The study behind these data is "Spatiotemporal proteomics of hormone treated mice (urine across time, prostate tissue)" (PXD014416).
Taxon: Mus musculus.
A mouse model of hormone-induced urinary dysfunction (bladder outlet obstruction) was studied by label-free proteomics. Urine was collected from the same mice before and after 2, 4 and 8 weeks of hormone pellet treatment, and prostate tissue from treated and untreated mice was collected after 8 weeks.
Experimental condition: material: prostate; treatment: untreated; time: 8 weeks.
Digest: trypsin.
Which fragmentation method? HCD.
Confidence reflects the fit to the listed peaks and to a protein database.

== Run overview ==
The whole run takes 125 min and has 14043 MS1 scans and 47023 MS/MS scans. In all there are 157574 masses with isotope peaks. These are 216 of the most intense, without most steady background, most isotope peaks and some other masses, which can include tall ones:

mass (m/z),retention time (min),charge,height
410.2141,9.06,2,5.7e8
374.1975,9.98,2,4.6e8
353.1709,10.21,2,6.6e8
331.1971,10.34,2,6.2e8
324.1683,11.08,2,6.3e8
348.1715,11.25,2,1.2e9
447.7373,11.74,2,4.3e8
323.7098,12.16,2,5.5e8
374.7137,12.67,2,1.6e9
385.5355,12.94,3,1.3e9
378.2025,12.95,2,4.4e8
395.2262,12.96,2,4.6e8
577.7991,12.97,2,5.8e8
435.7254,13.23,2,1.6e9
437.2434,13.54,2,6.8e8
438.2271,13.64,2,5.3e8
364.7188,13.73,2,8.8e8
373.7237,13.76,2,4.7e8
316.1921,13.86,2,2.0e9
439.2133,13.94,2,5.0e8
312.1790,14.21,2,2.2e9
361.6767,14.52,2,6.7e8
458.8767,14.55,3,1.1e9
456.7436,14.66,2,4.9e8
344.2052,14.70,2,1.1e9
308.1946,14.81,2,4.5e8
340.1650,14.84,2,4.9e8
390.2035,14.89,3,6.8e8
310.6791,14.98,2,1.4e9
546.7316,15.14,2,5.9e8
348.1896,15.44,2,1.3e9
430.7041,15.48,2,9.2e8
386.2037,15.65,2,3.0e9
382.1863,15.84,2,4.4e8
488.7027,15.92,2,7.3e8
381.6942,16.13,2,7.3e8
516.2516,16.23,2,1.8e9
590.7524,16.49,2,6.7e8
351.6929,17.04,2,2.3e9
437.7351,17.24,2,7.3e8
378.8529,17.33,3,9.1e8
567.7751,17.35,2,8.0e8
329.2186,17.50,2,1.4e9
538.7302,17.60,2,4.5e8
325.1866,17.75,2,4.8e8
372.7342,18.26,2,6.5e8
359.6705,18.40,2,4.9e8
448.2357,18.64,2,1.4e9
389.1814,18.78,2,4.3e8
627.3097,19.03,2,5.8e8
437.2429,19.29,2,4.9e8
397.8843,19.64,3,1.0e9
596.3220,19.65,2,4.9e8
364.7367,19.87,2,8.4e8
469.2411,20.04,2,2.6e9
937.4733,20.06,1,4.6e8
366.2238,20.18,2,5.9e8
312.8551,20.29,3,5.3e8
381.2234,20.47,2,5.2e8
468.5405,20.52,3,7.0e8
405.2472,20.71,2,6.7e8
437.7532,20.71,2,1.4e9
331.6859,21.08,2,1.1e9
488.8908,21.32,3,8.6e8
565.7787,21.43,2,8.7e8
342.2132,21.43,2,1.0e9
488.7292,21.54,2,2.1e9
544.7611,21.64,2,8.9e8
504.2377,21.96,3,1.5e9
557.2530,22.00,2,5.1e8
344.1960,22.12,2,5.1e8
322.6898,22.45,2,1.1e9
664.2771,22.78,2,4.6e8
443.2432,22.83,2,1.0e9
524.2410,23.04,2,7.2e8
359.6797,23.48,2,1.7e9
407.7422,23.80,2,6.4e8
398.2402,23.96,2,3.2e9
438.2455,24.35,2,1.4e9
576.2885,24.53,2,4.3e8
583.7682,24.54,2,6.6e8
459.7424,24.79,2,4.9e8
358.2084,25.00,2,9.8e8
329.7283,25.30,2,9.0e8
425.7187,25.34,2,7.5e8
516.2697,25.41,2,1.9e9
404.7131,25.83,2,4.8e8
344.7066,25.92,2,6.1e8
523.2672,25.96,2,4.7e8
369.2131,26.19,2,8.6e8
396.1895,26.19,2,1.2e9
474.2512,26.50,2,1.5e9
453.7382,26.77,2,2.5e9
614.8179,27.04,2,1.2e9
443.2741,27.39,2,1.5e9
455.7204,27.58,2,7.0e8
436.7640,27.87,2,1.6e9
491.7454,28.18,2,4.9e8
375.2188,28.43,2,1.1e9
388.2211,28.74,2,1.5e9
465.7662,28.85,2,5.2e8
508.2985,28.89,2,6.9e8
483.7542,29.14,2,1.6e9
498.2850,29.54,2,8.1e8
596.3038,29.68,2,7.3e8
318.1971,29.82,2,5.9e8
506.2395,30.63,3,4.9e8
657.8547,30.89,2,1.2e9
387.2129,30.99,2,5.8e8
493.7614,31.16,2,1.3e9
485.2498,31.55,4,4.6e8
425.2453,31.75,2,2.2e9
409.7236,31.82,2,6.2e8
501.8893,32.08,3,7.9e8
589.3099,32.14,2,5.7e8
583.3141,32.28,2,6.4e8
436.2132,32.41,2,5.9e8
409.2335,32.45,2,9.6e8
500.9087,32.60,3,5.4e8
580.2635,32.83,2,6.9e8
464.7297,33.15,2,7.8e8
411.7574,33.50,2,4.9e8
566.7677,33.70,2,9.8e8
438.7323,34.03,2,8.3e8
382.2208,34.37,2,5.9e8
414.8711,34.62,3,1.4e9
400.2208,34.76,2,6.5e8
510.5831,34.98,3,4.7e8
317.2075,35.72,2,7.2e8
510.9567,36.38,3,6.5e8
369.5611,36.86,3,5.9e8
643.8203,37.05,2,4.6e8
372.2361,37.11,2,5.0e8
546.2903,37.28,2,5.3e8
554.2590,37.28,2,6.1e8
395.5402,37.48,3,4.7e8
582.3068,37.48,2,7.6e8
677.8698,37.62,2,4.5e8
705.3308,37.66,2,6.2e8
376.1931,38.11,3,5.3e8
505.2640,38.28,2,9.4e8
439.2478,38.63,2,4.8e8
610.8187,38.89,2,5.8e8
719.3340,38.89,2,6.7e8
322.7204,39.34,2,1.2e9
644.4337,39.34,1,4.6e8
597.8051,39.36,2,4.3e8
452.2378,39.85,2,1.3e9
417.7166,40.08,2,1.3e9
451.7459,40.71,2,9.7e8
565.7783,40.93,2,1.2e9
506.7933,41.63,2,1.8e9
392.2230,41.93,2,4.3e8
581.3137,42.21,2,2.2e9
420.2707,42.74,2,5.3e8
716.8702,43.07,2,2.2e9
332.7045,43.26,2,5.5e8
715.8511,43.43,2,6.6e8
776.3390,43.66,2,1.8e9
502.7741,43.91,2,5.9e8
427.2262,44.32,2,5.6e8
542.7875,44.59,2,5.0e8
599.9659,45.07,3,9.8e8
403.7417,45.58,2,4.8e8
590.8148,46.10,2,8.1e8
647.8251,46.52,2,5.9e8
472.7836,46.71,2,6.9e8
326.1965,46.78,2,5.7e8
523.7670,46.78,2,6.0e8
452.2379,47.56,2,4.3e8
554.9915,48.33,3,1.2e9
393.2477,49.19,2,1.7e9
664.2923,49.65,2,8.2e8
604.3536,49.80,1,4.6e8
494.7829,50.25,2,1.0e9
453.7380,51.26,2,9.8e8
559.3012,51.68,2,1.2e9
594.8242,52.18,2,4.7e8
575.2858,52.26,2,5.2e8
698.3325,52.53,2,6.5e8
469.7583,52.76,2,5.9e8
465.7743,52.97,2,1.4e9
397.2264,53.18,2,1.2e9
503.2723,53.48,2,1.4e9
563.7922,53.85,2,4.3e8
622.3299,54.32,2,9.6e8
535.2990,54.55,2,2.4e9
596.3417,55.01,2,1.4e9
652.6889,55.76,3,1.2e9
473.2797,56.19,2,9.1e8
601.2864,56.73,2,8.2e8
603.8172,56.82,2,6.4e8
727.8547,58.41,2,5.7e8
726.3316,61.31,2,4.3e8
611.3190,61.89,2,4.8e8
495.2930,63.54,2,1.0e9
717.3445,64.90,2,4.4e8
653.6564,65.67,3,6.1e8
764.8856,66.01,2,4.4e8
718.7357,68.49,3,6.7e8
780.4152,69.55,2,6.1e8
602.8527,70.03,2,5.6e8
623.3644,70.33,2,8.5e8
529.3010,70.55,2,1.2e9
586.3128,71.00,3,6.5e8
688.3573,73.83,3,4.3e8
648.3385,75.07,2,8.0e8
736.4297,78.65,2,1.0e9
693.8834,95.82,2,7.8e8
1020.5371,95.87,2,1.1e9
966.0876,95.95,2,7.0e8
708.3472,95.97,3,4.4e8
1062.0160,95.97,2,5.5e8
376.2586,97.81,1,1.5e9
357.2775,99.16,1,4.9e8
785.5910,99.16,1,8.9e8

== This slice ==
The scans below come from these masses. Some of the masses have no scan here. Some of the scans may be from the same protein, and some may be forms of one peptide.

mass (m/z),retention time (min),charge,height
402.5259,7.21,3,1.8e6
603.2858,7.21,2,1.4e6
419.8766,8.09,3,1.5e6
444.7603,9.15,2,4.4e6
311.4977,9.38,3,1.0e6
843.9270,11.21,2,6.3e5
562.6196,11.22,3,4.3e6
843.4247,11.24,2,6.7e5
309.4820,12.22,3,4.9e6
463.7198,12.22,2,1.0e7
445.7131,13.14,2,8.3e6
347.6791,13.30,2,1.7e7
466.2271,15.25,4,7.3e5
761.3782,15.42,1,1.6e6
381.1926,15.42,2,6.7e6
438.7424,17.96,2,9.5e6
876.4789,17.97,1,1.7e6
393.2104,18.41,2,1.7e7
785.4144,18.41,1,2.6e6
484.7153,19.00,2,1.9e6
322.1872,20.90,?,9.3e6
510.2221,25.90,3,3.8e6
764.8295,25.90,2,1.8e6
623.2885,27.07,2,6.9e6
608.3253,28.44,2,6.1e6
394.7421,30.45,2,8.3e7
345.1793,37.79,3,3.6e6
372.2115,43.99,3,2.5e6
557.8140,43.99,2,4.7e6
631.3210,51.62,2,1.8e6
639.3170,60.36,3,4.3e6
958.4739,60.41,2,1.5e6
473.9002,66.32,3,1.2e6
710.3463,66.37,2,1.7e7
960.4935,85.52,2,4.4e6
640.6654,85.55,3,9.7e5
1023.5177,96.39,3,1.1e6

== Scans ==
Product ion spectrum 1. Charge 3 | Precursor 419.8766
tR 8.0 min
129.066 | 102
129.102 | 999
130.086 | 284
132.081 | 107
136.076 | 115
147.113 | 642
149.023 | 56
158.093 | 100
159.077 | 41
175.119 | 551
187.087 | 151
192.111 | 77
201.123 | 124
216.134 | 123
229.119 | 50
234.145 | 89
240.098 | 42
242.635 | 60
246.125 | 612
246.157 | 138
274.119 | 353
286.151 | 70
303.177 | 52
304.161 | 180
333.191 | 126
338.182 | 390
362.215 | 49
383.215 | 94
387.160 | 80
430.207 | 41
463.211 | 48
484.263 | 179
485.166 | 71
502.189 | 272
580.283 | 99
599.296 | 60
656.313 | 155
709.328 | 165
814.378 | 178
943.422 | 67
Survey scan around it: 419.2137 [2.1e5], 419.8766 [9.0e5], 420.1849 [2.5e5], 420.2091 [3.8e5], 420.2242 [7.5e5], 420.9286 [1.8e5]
First choice: SKVEGTGDTHAR
Probability: 99%
Matched peaks:
158.093 → y1-17
175.119 → y1
192.111 → y3^2
216.134 → b2
242.635 → y4^2
246.157 → y2
383.215 → y3
463.211 → y9-18^2
484.263 → y4
599.296 → y5
656.313 → y6
814.378 → y8
943.422 → y9

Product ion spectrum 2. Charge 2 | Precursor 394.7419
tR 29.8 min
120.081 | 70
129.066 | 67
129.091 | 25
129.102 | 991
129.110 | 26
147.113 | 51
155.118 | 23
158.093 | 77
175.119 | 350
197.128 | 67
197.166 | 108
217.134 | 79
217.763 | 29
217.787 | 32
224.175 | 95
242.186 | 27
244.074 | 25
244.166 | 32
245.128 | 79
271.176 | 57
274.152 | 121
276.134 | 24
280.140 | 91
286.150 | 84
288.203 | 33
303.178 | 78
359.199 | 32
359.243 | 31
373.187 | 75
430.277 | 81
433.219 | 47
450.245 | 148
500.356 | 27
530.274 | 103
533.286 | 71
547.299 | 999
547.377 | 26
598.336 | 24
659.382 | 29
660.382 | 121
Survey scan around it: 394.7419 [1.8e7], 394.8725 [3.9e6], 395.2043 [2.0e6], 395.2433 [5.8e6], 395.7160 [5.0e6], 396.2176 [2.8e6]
First choice: KIAAMVR
Probability: 30%
Could also be: something else 70%
Matched peaks:
158.093 → y1-17
175.119 → y1
224.175 → b2-18
242.186 → b2
274.152 → y5^2
373.187 → int. AAMV
530.274 → y5-17
547.299 → y5
660.382 → y6

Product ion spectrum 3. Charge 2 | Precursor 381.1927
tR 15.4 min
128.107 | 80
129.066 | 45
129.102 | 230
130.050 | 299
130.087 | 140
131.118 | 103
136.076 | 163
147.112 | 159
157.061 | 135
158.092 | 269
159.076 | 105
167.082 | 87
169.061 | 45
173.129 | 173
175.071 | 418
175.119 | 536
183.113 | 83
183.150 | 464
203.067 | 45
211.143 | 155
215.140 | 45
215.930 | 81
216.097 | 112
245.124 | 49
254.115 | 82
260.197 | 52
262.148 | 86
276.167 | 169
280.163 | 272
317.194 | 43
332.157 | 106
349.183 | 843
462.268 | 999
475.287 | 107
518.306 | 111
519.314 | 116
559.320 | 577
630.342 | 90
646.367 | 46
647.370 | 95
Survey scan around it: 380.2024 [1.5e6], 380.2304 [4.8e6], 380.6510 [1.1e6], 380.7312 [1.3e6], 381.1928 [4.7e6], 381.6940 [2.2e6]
First choice: DSPLSSR
Probability: 98%
Matched peaks:
158.092 → y1-17
175.071 → a2
175.119 → y1
183.150 → int. PL-28
203.067 → b2
211.143 → int. PL
245.124 → y2-17
262.148 → y2
280.163 → y5^2
332.157 → y3-17
349.183 → y3
462.268 → y4
559.320 → y5

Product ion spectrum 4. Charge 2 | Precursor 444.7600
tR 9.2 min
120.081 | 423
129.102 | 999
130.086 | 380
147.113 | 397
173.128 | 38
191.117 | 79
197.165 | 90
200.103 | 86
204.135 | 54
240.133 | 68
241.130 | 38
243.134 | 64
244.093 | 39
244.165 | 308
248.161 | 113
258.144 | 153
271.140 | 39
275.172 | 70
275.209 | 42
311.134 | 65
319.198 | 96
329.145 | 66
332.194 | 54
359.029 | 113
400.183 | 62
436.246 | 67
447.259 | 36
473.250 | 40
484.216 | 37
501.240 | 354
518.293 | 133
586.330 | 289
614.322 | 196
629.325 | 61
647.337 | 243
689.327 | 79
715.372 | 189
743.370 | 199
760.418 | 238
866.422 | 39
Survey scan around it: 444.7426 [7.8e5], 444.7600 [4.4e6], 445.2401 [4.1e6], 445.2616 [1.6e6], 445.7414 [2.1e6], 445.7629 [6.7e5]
First choice: KLEAQATK
Probability: 99%
Matched peaks:
129.102 → y1-18
130.086 → y1-17
147.113 → y1
248.161 → y2
271.140 → int. AQA
311.134 → int. EAQ-18
319.198 → y3
329.145 → int. EAQ
400.183 → int. EAQA
436.246 → parent-17^2
447.259 → y4
518.293 → y5
629.325 → y6-18
647.337 → y6
760.418 → y7

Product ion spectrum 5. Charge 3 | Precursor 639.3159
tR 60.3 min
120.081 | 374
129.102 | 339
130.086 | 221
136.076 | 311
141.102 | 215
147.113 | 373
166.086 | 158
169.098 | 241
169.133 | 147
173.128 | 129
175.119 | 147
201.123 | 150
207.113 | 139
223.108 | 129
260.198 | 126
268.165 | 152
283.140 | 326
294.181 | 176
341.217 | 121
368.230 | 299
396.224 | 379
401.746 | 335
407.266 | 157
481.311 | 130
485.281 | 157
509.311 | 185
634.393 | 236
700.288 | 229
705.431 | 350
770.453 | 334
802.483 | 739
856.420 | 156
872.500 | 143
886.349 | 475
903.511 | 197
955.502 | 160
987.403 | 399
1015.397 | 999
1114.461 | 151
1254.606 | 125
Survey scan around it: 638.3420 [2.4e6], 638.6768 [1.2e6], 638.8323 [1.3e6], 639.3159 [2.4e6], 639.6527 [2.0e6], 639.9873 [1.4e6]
First choice: SPDREDGEEVPAGGILFK
Probability: 99%
Matched peaks:
120.081 → immonium F
129.102 → y1-18
130.086 → y1-17
141.102 → int. PA-28
147.113 → y1
169.098 → int. PA
268.165 → int. VPA
283.140 → int. PAGG
294.181 → y2
341.217 → int. GGIL
396.224 → int. PAGGI
401.746 → y8^2
407.266 → y3
509.311 → int. PAGGIL
634.393 → y6
700.288 → b6
705.431 → y7
802.483 → y8
886.349 → b8
987.403 → a9
1015.397 → b9
1114.461 → b10

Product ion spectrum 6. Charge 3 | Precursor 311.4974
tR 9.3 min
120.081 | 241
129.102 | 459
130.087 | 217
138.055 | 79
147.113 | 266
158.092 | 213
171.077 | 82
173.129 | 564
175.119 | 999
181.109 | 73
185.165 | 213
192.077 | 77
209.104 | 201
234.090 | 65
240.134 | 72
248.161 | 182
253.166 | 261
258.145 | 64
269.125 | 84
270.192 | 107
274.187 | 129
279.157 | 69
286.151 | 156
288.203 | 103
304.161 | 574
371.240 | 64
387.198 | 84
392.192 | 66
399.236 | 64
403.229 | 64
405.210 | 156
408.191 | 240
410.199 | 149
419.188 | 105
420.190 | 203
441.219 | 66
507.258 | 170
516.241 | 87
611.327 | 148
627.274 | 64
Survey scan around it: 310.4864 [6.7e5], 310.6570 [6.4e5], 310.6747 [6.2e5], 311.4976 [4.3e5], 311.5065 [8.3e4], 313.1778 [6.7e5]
First choice: LREETER
Probability: 99%
Matched peaks:
158.092 → y1-17
175.119 → y1
253.166 → b2-17
270.192 → b2
286.151 → y2-18
304.161 → y2
371.240 → a3
387.198 → y3-18
399.236 → b3
405.210 → y3
410.199 → y6^2
516.241 → y4-18

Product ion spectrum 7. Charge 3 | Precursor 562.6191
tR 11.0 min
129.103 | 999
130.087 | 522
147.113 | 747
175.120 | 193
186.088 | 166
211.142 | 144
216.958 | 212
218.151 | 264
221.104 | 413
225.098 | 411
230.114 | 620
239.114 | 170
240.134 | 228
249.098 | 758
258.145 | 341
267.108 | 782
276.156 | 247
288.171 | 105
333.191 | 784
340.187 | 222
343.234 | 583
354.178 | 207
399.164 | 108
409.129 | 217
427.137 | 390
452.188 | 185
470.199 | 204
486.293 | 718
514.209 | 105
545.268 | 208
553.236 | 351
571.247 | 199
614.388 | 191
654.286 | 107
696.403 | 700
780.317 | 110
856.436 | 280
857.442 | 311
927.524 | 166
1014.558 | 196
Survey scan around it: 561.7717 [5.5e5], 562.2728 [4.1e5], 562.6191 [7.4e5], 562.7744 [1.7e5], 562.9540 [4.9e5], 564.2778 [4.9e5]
First choice: HSSSATTSGQQKPLEK
Probability: 99%
Matched peaks:
129.103 → y1-18
130.087 → y1-17
147.113 → y1
225.098 → b2
258.145 → y2-18
276.156 → y2
340.187 → int. PLE
399.164 → b4
452.188 → b5-18
470.199 → b5
486.293 → y4
553.236 → b6-18
571.247 → b6
614.388 → y5
654.286 → b7-18
927.524 → y8
1014.558 → y9
Further peaks fit a co-eluting peptide: EHC(+57.02)PAGQPVK, charge 2, m/z 561.77; its peaks: b2 267.108, y3 343.234, b3 427.137, y7 696.403, y8 856.436

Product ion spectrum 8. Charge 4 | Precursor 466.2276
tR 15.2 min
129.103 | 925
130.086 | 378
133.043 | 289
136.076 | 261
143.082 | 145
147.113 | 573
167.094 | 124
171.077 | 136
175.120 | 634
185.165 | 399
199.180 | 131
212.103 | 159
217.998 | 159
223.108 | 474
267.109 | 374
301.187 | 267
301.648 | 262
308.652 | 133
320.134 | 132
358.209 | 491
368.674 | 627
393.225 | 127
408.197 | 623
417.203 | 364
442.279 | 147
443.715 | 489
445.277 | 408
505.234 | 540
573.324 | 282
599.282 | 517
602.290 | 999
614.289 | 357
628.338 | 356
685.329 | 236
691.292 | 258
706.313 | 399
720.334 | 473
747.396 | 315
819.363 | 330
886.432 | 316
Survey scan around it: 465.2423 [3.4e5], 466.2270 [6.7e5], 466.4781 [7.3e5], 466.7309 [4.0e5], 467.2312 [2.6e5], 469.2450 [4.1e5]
First choice: GHQGHVAAGAVSSTPSNER
Probability: 90%
Matched peaks:
167.094 → a2
175.120 → y1
301.648 → y5^2
308.652 → b6^2
408.197 → b9^2
443.715 → b10^2
505.234 → y4
602.290 → y5
685.329 → y6-18
886.432 → b10

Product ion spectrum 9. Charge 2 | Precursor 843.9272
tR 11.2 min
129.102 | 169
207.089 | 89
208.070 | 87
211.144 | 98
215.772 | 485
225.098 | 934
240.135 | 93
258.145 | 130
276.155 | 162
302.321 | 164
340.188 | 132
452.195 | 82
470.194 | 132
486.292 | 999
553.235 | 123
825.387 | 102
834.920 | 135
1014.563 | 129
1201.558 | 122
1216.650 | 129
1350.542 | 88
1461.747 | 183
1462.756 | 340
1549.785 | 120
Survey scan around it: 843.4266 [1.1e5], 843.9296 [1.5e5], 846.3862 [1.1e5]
First choice: HSSSATTSGQQKPLEK via the M+1 peak
Probability: 90%
Matched peaks:
129.102 → y1-18
207.089 → b2-18
211.144 → int. PL
225.098 → b2
258.145 → y2-18
276.155 → y2
340.188 → int. PLE
452.195 → b5-18
470.194 → b5
486.292 → y4
553.235 → b6-18
834.920 → parent-17^2
1014.563 → y9
1216.650 → y11
1461.747 → y14
1462.756 → y14 M+1

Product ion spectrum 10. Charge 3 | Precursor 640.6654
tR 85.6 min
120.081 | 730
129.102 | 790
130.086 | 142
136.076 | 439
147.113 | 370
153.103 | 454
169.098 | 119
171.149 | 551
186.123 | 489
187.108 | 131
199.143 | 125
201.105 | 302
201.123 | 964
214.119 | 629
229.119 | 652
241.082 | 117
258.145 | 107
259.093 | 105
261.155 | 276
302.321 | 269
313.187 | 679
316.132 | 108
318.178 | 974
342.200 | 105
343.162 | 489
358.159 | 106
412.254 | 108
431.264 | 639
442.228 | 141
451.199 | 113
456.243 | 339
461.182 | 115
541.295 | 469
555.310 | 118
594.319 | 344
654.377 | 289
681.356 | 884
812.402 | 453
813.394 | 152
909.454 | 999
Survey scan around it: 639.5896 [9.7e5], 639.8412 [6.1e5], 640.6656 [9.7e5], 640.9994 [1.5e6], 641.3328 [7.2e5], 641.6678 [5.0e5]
First choice: VVNVEIVEEPMSYIGGGK
Probability: 99%
Matched peaks:
129.102 → y1-18
130.086 → y1-17
136.076 → immonium Y
147.113 → y1
171.149 → a2
186.123 → y2-18
187.108 → y2-17
199.143 → b2
201.123 → int. VE-28
214.119 → int. VN
229.119 → int. VE
241.082 → int. EE-18
259.093 → int. EE
261.155 → y3
313.187 → b3
316.132 → int. PMS
318.178 → y4
342.200 → int. VEI
343.162 → int. NVE
358.159 → int. VEE
412.254 → b4
431.264 → y5
442.228 → int. VNVE
456.243 → int. NVEI
541.295 → b5
594.319 → y6
654.377 → b6
681.356 → y7
812.402 → y8
909.454 → y9

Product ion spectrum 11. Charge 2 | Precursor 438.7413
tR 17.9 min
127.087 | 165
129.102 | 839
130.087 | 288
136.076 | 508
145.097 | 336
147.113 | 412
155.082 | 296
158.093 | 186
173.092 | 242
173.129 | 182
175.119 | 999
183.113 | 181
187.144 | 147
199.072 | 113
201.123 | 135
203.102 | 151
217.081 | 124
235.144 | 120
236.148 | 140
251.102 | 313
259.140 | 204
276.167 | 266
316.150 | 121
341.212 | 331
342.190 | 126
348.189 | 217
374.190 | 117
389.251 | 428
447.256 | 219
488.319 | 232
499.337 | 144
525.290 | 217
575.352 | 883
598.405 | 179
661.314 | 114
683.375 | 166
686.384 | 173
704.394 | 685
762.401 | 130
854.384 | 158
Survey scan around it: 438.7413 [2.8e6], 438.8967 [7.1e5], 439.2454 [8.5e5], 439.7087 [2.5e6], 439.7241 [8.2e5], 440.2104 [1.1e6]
First choice: ATESVITR
Probability: 99%
Matched peaks:
145.097 → a2
155.082 → b2-18
158.093 → y1-17
173.092 → b2
175.119 → y1
199.072 → int. ES-18
217.081 → int. ES
236.148 → y4-17^2
259.140 → y2-17
276.167 → y2
316.150 → int. ESV
389.251 → y3
488.319 → y4
575.352 → y5
686.384 → y6-18
704.394 → y6

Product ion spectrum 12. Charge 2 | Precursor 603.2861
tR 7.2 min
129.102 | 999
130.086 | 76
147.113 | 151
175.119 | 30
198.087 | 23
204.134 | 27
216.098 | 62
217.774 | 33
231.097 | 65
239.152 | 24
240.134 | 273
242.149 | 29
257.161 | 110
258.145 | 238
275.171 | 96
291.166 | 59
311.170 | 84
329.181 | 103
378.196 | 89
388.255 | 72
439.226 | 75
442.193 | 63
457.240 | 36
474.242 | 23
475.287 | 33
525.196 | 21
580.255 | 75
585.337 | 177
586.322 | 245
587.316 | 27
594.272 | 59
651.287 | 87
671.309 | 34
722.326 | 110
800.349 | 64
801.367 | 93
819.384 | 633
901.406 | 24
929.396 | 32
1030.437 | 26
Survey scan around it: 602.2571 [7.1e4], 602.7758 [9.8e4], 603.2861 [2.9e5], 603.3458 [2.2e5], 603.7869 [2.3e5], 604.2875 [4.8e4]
First choice: EEKPAASDSSGK
Probability: 99%
Matched peaks:
129.102 → y1-18
130.086 → y1-17
147.113 → y1
204.134 → y2
231.097 → a2
240.134 → int. PAA
291.166 → y3
378.196 → y4
442.193 → int. PAASD
474.242 → y10^2
580.255 → y6
651.287 → y7
722.326 → y8
801.367 → y9-18
819.384 → y9

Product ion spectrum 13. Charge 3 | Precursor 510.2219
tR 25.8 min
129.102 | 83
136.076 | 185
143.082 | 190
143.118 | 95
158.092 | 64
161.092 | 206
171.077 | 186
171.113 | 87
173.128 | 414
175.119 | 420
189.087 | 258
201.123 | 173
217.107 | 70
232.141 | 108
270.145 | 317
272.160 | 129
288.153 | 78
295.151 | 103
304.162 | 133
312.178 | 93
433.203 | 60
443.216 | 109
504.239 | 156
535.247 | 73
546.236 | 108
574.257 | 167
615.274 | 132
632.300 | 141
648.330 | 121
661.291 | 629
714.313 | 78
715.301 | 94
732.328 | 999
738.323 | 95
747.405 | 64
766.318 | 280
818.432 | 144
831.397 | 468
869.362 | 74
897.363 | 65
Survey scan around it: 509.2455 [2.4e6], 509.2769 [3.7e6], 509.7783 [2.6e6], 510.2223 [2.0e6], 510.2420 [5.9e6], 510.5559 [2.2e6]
First choice: MREEYGMQAEER
Probability: 99%
Matched peaks:
136.076 → immonium Y
158.092 → y1-17
175.119 → y1
217.107 → y3^2
288.153 → b2
304.162 → y2
433.203 → y3
504.239 → y4
546.236 → b4
615.274 → y5-17
632.300 → y5
738.323 → a6
766.318 → b6
869.362 → a7
897.363 → b7

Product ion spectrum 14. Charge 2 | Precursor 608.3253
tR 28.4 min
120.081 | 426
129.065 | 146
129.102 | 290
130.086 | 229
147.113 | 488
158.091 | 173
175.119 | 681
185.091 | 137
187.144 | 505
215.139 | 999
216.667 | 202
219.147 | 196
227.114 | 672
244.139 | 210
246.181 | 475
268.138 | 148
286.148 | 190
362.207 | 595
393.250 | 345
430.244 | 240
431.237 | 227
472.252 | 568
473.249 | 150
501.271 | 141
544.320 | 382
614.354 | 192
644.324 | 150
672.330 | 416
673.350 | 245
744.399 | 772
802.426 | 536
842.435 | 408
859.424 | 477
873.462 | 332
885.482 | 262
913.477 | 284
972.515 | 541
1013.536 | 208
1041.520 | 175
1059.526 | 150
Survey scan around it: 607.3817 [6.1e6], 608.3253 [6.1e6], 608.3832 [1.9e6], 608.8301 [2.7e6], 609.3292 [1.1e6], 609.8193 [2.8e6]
First choice: SRLDAELGAQR
Probability: 99%
Matched peaks:
129.065 → int. GA
158.091 → y1-17
175.119 → y1
227.114 → b2-17
244.139 → b2
286.148 → y2-17
431.237 → y4
472.252 → b4
544.320 → y5
672.330 → b6
673.350 → y6
744.399 → y7
842.435 → b8
859.424 → y8
885.482 → a9
913.477 → b9
972.515 → y9
1013.536 → a10
1041.520 → b10

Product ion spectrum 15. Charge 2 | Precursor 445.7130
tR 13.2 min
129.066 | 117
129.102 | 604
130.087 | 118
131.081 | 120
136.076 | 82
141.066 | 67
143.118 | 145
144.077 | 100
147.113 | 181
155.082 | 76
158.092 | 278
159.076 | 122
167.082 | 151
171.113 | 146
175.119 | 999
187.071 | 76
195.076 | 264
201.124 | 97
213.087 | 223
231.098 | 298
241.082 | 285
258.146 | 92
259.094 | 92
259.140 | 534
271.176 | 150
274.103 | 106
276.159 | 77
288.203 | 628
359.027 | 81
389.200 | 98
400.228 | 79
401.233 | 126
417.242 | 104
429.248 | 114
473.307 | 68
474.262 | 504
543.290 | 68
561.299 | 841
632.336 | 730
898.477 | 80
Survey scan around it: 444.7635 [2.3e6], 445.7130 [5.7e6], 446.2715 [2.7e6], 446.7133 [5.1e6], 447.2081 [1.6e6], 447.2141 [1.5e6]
First choice: EEASGELR
Probability: 99%
Matched peaks:
131.081 → int. AS-28
141.066 → int. AS-18
158.092 → y1-17
159.076 → int. AS
175.119 → y1
187.071 → int. GE
231.098 → a2
241.082 → b2-18
259.094 → b2
271.176 → y2-17
274.103 → int. SGE
288.203 → y2
417.242 → y3
474.262 → y4
543.290 → y5-18
561.299 → y5
632.336 → y6

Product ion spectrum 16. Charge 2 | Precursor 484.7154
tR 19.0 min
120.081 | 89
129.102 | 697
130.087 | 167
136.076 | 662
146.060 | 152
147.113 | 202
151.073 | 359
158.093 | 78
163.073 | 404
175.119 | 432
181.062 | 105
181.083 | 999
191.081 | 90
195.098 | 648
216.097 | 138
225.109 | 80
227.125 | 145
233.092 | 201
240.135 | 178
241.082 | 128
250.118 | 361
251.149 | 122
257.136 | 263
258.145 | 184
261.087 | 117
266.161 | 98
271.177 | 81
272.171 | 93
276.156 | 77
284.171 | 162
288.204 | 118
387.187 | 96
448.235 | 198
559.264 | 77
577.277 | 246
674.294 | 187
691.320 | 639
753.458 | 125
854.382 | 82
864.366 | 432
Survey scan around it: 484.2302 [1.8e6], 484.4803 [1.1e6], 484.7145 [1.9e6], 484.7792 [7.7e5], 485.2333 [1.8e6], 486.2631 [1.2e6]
First choice: NYNEC(+57.02)IR
Probability: 99%
Matched peaks:
136.076 → immonium Y
158.093 → y1-17
175.119 → y1
250.118 → a2
261.087 → b2-17
271.177 → y2-17
288.204 → y2
448.235 → y3
559.264 → y4-18
577.277 → y4
674.294 → y5-17
691.320 → y5
854.382 → y6

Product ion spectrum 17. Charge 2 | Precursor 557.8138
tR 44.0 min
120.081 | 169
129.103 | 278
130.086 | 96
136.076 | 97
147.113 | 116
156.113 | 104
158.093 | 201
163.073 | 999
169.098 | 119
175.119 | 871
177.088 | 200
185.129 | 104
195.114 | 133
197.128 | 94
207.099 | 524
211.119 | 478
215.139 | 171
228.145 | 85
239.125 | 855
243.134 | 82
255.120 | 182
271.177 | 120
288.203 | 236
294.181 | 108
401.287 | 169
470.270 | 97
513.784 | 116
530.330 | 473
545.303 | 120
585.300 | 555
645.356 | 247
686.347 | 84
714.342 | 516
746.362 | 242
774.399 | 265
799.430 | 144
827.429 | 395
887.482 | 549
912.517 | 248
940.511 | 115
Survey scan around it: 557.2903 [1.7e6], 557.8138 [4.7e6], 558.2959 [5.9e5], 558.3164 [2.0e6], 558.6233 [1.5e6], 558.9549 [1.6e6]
First choice: ARLEDELLR
Probability: 99%
Matched peaks:
158.093 → y1-17
175.119 → y1
211.119 → b2-17
215.139 → int. LE-28
228.145 → b2
243.134 → int. LE
271.177 → y2-17
288.203 → y2
401.287 → y3
470.270 → b4
513.784 → y8-17^2
530.330 → y4
585.300 → b5
645.356 → y5
686.347 → a6
714.342 → b6
774.399 → y6
799.430 → a7
827.429 → b7
887.482 → y7
912.517 → a8
940.511 → b8

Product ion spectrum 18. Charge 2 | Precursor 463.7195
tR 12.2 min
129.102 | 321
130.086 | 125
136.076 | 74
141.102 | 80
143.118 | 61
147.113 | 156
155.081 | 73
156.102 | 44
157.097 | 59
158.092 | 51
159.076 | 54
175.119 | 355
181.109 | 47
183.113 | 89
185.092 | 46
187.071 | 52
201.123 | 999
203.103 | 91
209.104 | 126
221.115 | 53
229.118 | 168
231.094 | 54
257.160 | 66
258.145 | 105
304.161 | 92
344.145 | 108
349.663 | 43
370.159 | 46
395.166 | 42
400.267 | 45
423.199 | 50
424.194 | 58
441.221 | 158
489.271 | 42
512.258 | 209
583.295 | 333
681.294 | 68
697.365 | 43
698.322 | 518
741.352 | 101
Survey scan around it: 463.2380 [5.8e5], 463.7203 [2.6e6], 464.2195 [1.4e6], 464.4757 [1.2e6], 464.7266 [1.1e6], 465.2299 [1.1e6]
First choice: DLDAAHER
Probability: 99%
Matched peaks:
158.092 → y1-17
159.076 → int. DA-28
175.119 → y1
181.109 → int. AH-28
187.071 → int. DA
201.123 → a2
209.104 → int. AH
229.118 → b2
304.161 → y2
344.145 → b3
349.663 → y6^2
395.166 → int. DAAH
424.194 → y3-17
441.221 → y3
512.258 → y4
583.295 → y5
681.294 → y6-17
698.322 → y6

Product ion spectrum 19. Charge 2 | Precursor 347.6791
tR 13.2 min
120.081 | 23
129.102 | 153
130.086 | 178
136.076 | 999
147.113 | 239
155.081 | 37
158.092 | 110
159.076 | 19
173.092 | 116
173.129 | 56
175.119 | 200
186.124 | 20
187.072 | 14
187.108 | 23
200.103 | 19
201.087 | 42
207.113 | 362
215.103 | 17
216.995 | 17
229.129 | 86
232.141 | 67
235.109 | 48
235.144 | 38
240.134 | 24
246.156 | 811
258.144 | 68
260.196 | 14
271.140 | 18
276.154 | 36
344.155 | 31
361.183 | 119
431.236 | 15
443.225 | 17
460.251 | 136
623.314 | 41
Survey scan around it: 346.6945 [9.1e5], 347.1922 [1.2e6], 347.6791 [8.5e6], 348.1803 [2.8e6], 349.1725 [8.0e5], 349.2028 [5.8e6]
First choice: no confident match

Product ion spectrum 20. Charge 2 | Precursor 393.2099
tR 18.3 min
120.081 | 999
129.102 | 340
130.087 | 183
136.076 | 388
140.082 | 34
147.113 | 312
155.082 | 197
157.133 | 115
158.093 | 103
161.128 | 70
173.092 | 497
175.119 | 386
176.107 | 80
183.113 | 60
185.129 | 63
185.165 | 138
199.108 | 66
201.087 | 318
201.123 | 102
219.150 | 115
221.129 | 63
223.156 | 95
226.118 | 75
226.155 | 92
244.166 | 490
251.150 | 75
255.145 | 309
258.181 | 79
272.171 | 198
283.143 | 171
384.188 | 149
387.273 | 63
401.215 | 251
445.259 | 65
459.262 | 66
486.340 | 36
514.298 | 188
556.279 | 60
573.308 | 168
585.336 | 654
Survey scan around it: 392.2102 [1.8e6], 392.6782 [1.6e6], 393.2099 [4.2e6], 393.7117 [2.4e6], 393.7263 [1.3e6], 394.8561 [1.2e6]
First choice: EAAAAQPK
Probability: 95%
Matched peaks:
129.102 → y1-18
130.087 → y1-17
147.113 → y1
173.092 → a2
201.087 → b2
226.155 → y2-18
244.166 → y2
514.298 → y5
585.336 → y6

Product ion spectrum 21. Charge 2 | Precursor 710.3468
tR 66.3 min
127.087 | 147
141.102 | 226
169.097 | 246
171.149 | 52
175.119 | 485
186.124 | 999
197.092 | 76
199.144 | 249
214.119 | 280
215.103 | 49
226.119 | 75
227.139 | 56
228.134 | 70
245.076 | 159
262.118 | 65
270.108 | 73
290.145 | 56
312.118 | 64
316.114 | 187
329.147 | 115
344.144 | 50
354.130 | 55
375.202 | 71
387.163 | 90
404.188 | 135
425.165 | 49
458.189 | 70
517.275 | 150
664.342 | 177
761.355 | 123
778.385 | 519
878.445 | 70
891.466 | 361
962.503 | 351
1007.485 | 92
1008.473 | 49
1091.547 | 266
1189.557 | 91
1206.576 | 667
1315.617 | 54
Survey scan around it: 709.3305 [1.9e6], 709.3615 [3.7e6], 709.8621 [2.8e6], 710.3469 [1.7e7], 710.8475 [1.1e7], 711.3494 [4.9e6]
First choice: NVDEAINFINDR
Probability: 99%
Matched peaks:
175.119 → y1
186.124 → a2
197.092 → b2-17
214.119 → b2
215.103 → int. VD
228.134 → int. IN
245.076 → int. DE
262.118 → int. NF
290.145 → y2
312.118 → b3-17
316.114 → int. DEA
329.147 → b3
344.144 → int. VDE
375.202 → int. INF
387.163 → y3-17
404.188 → y3
458.189 → b4
517.275 → y4
664.342 → y5
761.355 → y6-17
778.385 → y6
891.466 → y7
962.503 → y8
1091.547 → y9
1189.557 → y10-17
1206.576 → y10

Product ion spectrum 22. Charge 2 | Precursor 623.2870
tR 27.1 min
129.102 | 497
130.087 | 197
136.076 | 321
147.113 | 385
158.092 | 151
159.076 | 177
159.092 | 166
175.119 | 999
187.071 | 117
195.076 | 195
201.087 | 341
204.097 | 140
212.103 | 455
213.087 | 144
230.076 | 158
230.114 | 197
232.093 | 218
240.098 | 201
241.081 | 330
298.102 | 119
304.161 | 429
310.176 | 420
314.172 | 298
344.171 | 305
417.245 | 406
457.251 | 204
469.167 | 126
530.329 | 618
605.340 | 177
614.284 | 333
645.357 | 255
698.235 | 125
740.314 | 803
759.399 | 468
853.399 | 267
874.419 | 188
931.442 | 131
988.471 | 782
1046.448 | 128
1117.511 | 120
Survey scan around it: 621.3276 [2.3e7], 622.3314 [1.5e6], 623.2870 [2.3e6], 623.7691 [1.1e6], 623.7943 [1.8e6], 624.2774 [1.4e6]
First choice: QEGGDNDLIER
Probability: 99%
Matched peaks:
158.092 → y1-17
159.076 → int. EG-28
175.119 → y1
187.071 → int. EG
230.076 → int. DN
230.114 → a2
240.098 → b2-18
241.081 → b2-17
298.102 → b3-17
304.161 → y2
417.245 → y3
469.167 → b5-18
530.329 → y4
614.284 → parent-18^2
645.357 → y5
698.235 → b7-18
759.399 → y6
874.419 → y7
931.442 → y8
988.471 → y9
1117.511 → y10

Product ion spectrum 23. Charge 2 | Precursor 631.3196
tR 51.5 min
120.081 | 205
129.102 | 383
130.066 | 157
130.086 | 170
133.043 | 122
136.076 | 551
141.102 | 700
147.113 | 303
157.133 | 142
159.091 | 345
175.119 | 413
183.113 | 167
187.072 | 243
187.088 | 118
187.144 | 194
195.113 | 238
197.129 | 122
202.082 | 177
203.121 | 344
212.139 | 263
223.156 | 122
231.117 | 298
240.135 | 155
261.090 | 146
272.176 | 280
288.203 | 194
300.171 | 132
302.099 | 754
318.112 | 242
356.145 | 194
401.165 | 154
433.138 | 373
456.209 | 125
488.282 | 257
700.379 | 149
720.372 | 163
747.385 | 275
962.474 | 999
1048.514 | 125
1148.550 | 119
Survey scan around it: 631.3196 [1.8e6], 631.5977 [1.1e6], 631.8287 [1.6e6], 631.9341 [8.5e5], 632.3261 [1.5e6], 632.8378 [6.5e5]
First choice: IWSQC(+57.02)VELAR
Probability: 99%
Matched peaks:
133.043 → immonium C(cam)
159.091 → immonium W
175.119 → y1
272.176 → a2
300.171 → b2
488.282 → y4
747.385 → y6
962.474 → y8
1148.550 → y9

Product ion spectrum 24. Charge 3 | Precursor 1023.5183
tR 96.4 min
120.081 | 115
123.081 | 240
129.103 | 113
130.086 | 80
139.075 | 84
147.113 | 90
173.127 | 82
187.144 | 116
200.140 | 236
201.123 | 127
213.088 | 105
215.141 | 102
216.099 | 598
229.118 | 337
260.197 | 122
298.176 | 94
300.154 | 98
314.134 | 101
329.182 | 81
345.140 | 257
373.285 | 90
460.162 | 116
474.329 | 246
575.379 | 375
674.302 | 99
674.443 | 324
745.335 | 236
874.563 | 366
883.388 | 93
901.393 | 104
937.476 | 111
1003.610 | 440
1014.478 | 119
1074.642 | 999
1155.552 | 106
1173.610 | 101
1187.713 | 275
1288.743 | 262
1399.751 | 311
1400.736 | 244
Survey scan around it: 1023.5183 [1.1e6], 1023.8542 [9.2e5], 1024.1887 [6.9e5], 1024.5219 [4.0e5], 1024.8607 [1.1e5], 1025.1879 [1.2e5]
First choice: LDTQDTASSLQSDSTTETIAESIVTTILK
Probability: 90%
Matched peaks:
129.103 → y1-18
130.086 → y1-17
147.113 → y1
187.144 → y3^2
201.123 → a2
215.141 → int. TI
216.099 → int. QS
229.118 → b2
260.197 → y2
329.182 → int. SLQ
345.140 → int. DTQ
373.285 → y3
474.329 → y4
575.379 → y5
674.302 → b6
674.443 → y6
745.335 → b7
874.563 → y8
901.393 → b9-18
1003.610 → y9
1014.478 → b10-18
1074.642 → y10
1187.713 → y11

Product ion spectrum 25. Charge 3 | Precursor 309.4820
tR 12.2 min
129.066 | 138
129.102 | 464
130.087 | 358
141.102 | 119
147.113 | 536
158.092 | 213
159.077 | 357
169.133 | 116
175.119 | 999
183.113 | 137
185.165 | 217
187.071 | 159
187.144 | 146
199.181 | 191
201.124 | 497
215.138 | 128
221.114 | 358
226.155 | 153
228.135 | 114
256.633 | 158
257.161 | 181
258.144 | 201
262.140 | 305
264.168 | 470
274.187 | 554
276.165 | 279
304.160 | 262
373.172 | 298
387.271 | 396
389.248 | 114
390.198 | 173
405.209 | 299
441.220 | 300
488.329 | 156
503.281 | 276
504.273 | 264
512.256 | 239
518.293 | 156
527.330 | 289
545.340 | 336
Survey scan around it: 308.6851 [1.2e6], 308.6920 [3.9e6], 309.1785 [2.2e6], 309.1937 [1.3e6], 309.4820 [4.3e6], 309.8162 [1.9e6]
The same neutral mass as scan 18, at another charge and at about the same time. Shared peaks include scan 18's y1, y2, y3 and y4.
First choice: DLDAAHER
Probability: 99%
Matched peaks:
158.092 → y1-17
175.119 → y1
201.124 → a2
221.114 → y3^2
256.633 → y4^2
304.160 → y2
441.220 → y3
512.256 → y4

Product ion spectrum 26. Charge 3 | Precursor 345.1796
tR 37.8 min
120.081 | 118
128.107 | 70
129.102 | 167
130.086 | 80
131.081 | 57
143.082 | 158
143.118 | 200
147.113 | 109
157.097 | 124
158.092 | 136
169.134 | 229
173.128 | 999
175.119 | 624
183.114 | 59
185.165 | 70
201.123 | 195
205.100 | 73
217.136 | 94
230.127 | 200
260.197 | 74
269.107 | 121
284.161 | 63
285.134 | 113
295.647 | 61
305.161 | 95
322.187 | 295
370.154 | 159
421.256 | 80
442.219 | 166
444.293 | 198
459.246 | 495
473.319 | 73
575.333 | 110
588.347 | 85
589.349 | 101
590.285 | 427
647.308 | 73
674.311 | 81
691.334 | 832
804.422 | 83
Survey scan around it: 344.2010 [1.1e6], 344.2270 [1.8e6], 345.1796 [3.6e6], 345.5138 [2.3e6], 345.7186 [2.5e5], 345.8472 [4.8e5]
First choice: AASLTMHFR
Probability: 99%
Matched peaks:
120.081 → immonium F
143.082 → b2
158.092 → y1-17
173.128 → int. SL-28
175.119 → y1
183.114 → int. SL-18
201.123 → int. SL
230.127 → y3^2
269.107 → int. MH
285.134 → int. HF
295.647 → y4^2
305.161 → y2-17
322.187 → y2
370.154 → int. TMH
442.219 → y3-17
459.246 → y3
590.285 → y4
674.311 → y5-17
691.334 → y5
804.422 → y6

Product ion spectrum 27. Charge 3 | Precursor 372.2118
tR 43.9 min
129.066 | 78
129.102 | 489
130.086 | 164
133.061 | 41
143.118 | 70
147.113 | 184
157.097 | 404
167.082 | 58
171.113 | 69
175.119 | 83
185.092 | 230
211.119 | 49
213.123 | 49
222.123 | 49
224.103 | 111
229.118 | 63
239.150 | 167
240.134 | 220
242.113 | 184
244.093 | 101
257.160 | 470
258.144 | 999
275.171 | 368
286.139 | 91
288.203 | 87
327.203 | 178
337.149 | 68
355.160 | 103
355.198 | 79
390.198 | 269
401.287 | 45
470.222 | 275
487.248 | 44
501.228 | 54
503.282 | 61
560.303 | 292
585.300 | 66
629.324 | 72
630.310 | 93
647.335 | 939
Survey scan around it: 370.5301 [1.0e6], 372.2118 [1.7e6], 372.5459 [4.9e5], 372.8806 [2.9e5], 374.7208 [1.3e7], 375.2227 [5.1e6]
The same neutral mass as scan 17, in a different charge state and at about the same time. Recurring here: that scan's b5, y1, y2 and y3.
First choice: ARLEDELLR
Probability: 90%
Matched peaks:
175.119 → y1
211.119 → b2-17
288.203 → y2
401.287 → y3
585.300 → b5

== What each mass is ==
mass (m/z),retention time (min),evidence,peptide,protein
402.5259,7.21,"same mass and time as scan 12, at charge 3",EEKPAASDSSGK,Tfg
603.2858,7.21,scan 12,EEKPAASDSSGK,Tfg
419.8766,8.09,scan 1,SKVEGTGDTHAR,Synm
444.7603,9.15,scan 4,KLEAQATK,Synm
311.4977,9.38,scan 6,LREETER,Dnm2
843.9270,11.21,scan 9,HSSSATTSGQQKPLEK via the M+1 peak,Synm
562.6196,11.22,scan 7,HSSSATTSGQQKPLEK,Synm
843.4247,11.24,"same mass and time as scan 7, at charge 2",HSSSATTSGQQKPLEK,Synm
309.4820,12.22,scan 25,DLDAAHER,Synm
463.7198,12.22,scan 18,DLDAAHER,Synm
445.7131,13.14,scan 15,EEASGELR,Synm
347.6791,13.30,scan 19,no label,-
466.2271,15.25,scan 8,GHQGHVAAGAVSSTPSNER,Synm
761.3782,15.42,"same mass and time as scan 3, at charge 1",DSPLSSR,Hspb8
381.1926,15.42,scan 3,DSPLSSR,Hspb8
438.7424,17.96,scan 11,ATESVITR,Synm
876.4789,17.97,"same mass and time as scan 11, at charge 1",ATESVITR,Synm
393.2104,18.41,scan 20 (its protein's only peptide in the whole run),EAAAAQPK,Pdilt (rests on one peptide)
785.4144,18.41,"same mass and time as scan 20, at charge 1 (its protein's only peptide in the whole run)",EAAAAQPK,Pdilt (rests on one peptide)
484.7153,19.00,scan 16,NYNEC(+57.02)IR,Ube2z
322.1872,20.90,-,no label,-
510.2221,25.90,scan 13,MREEYGMQAEER,Synm
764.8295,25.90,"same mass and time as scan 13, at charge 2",MREEYGMQAEER,Synm
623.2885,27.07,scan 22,QEGGDNDLIER,Adsl
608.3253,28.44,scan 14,SRLDAELGAQR,Synm
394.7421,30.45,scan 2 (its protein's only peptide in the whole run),KIAAMVR (only a guess),"Dnah11, if the peptide is right (rests on one peptide)"
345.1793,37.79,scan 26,AASLTMHFR,Synm
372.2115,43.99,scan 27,ARLEDELLR,Synm
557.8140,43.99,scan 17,ARLEDELLR,Synm
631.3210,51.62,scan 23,IWSQC(+57.02)VELAR,Uba6
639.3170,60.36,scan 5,SPDREDGEEVPAGGILFK,Synm
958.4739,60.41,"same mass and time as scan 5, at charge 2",SPDREDGEEVPAGGILFK,Synm
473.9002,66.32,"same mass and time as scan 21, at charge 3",NVDEAINFINDR,Aldh3a2
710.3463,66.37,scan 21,NVDEAINFINDR,Aldh3a2
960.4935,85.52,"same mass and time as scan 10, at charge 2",VVNVEIVEEPMSYIGGGK,Synm
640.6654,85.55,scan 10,VVNVEIVEEPMSYIGGGK,Synm
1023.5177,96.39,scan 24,LDTQDTASSLQSDSTTETIAESIVTTILK,Synm

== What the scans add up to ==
- Scans 1, 4, 5, 7, 8, 9, 10, 11, 13, 14, 15, 17, 18, 24, 25, 26 and 27: 14 peptides of Synemin (Synm, Q70IV5). These scans cover residues 107-117, 143-150, 159-167, 249-269, 403-418, 450-461, 463-470, 475-493, 500-507, 622-650, 745-762, 910-917 and 1049-1066 of its 1561 residues.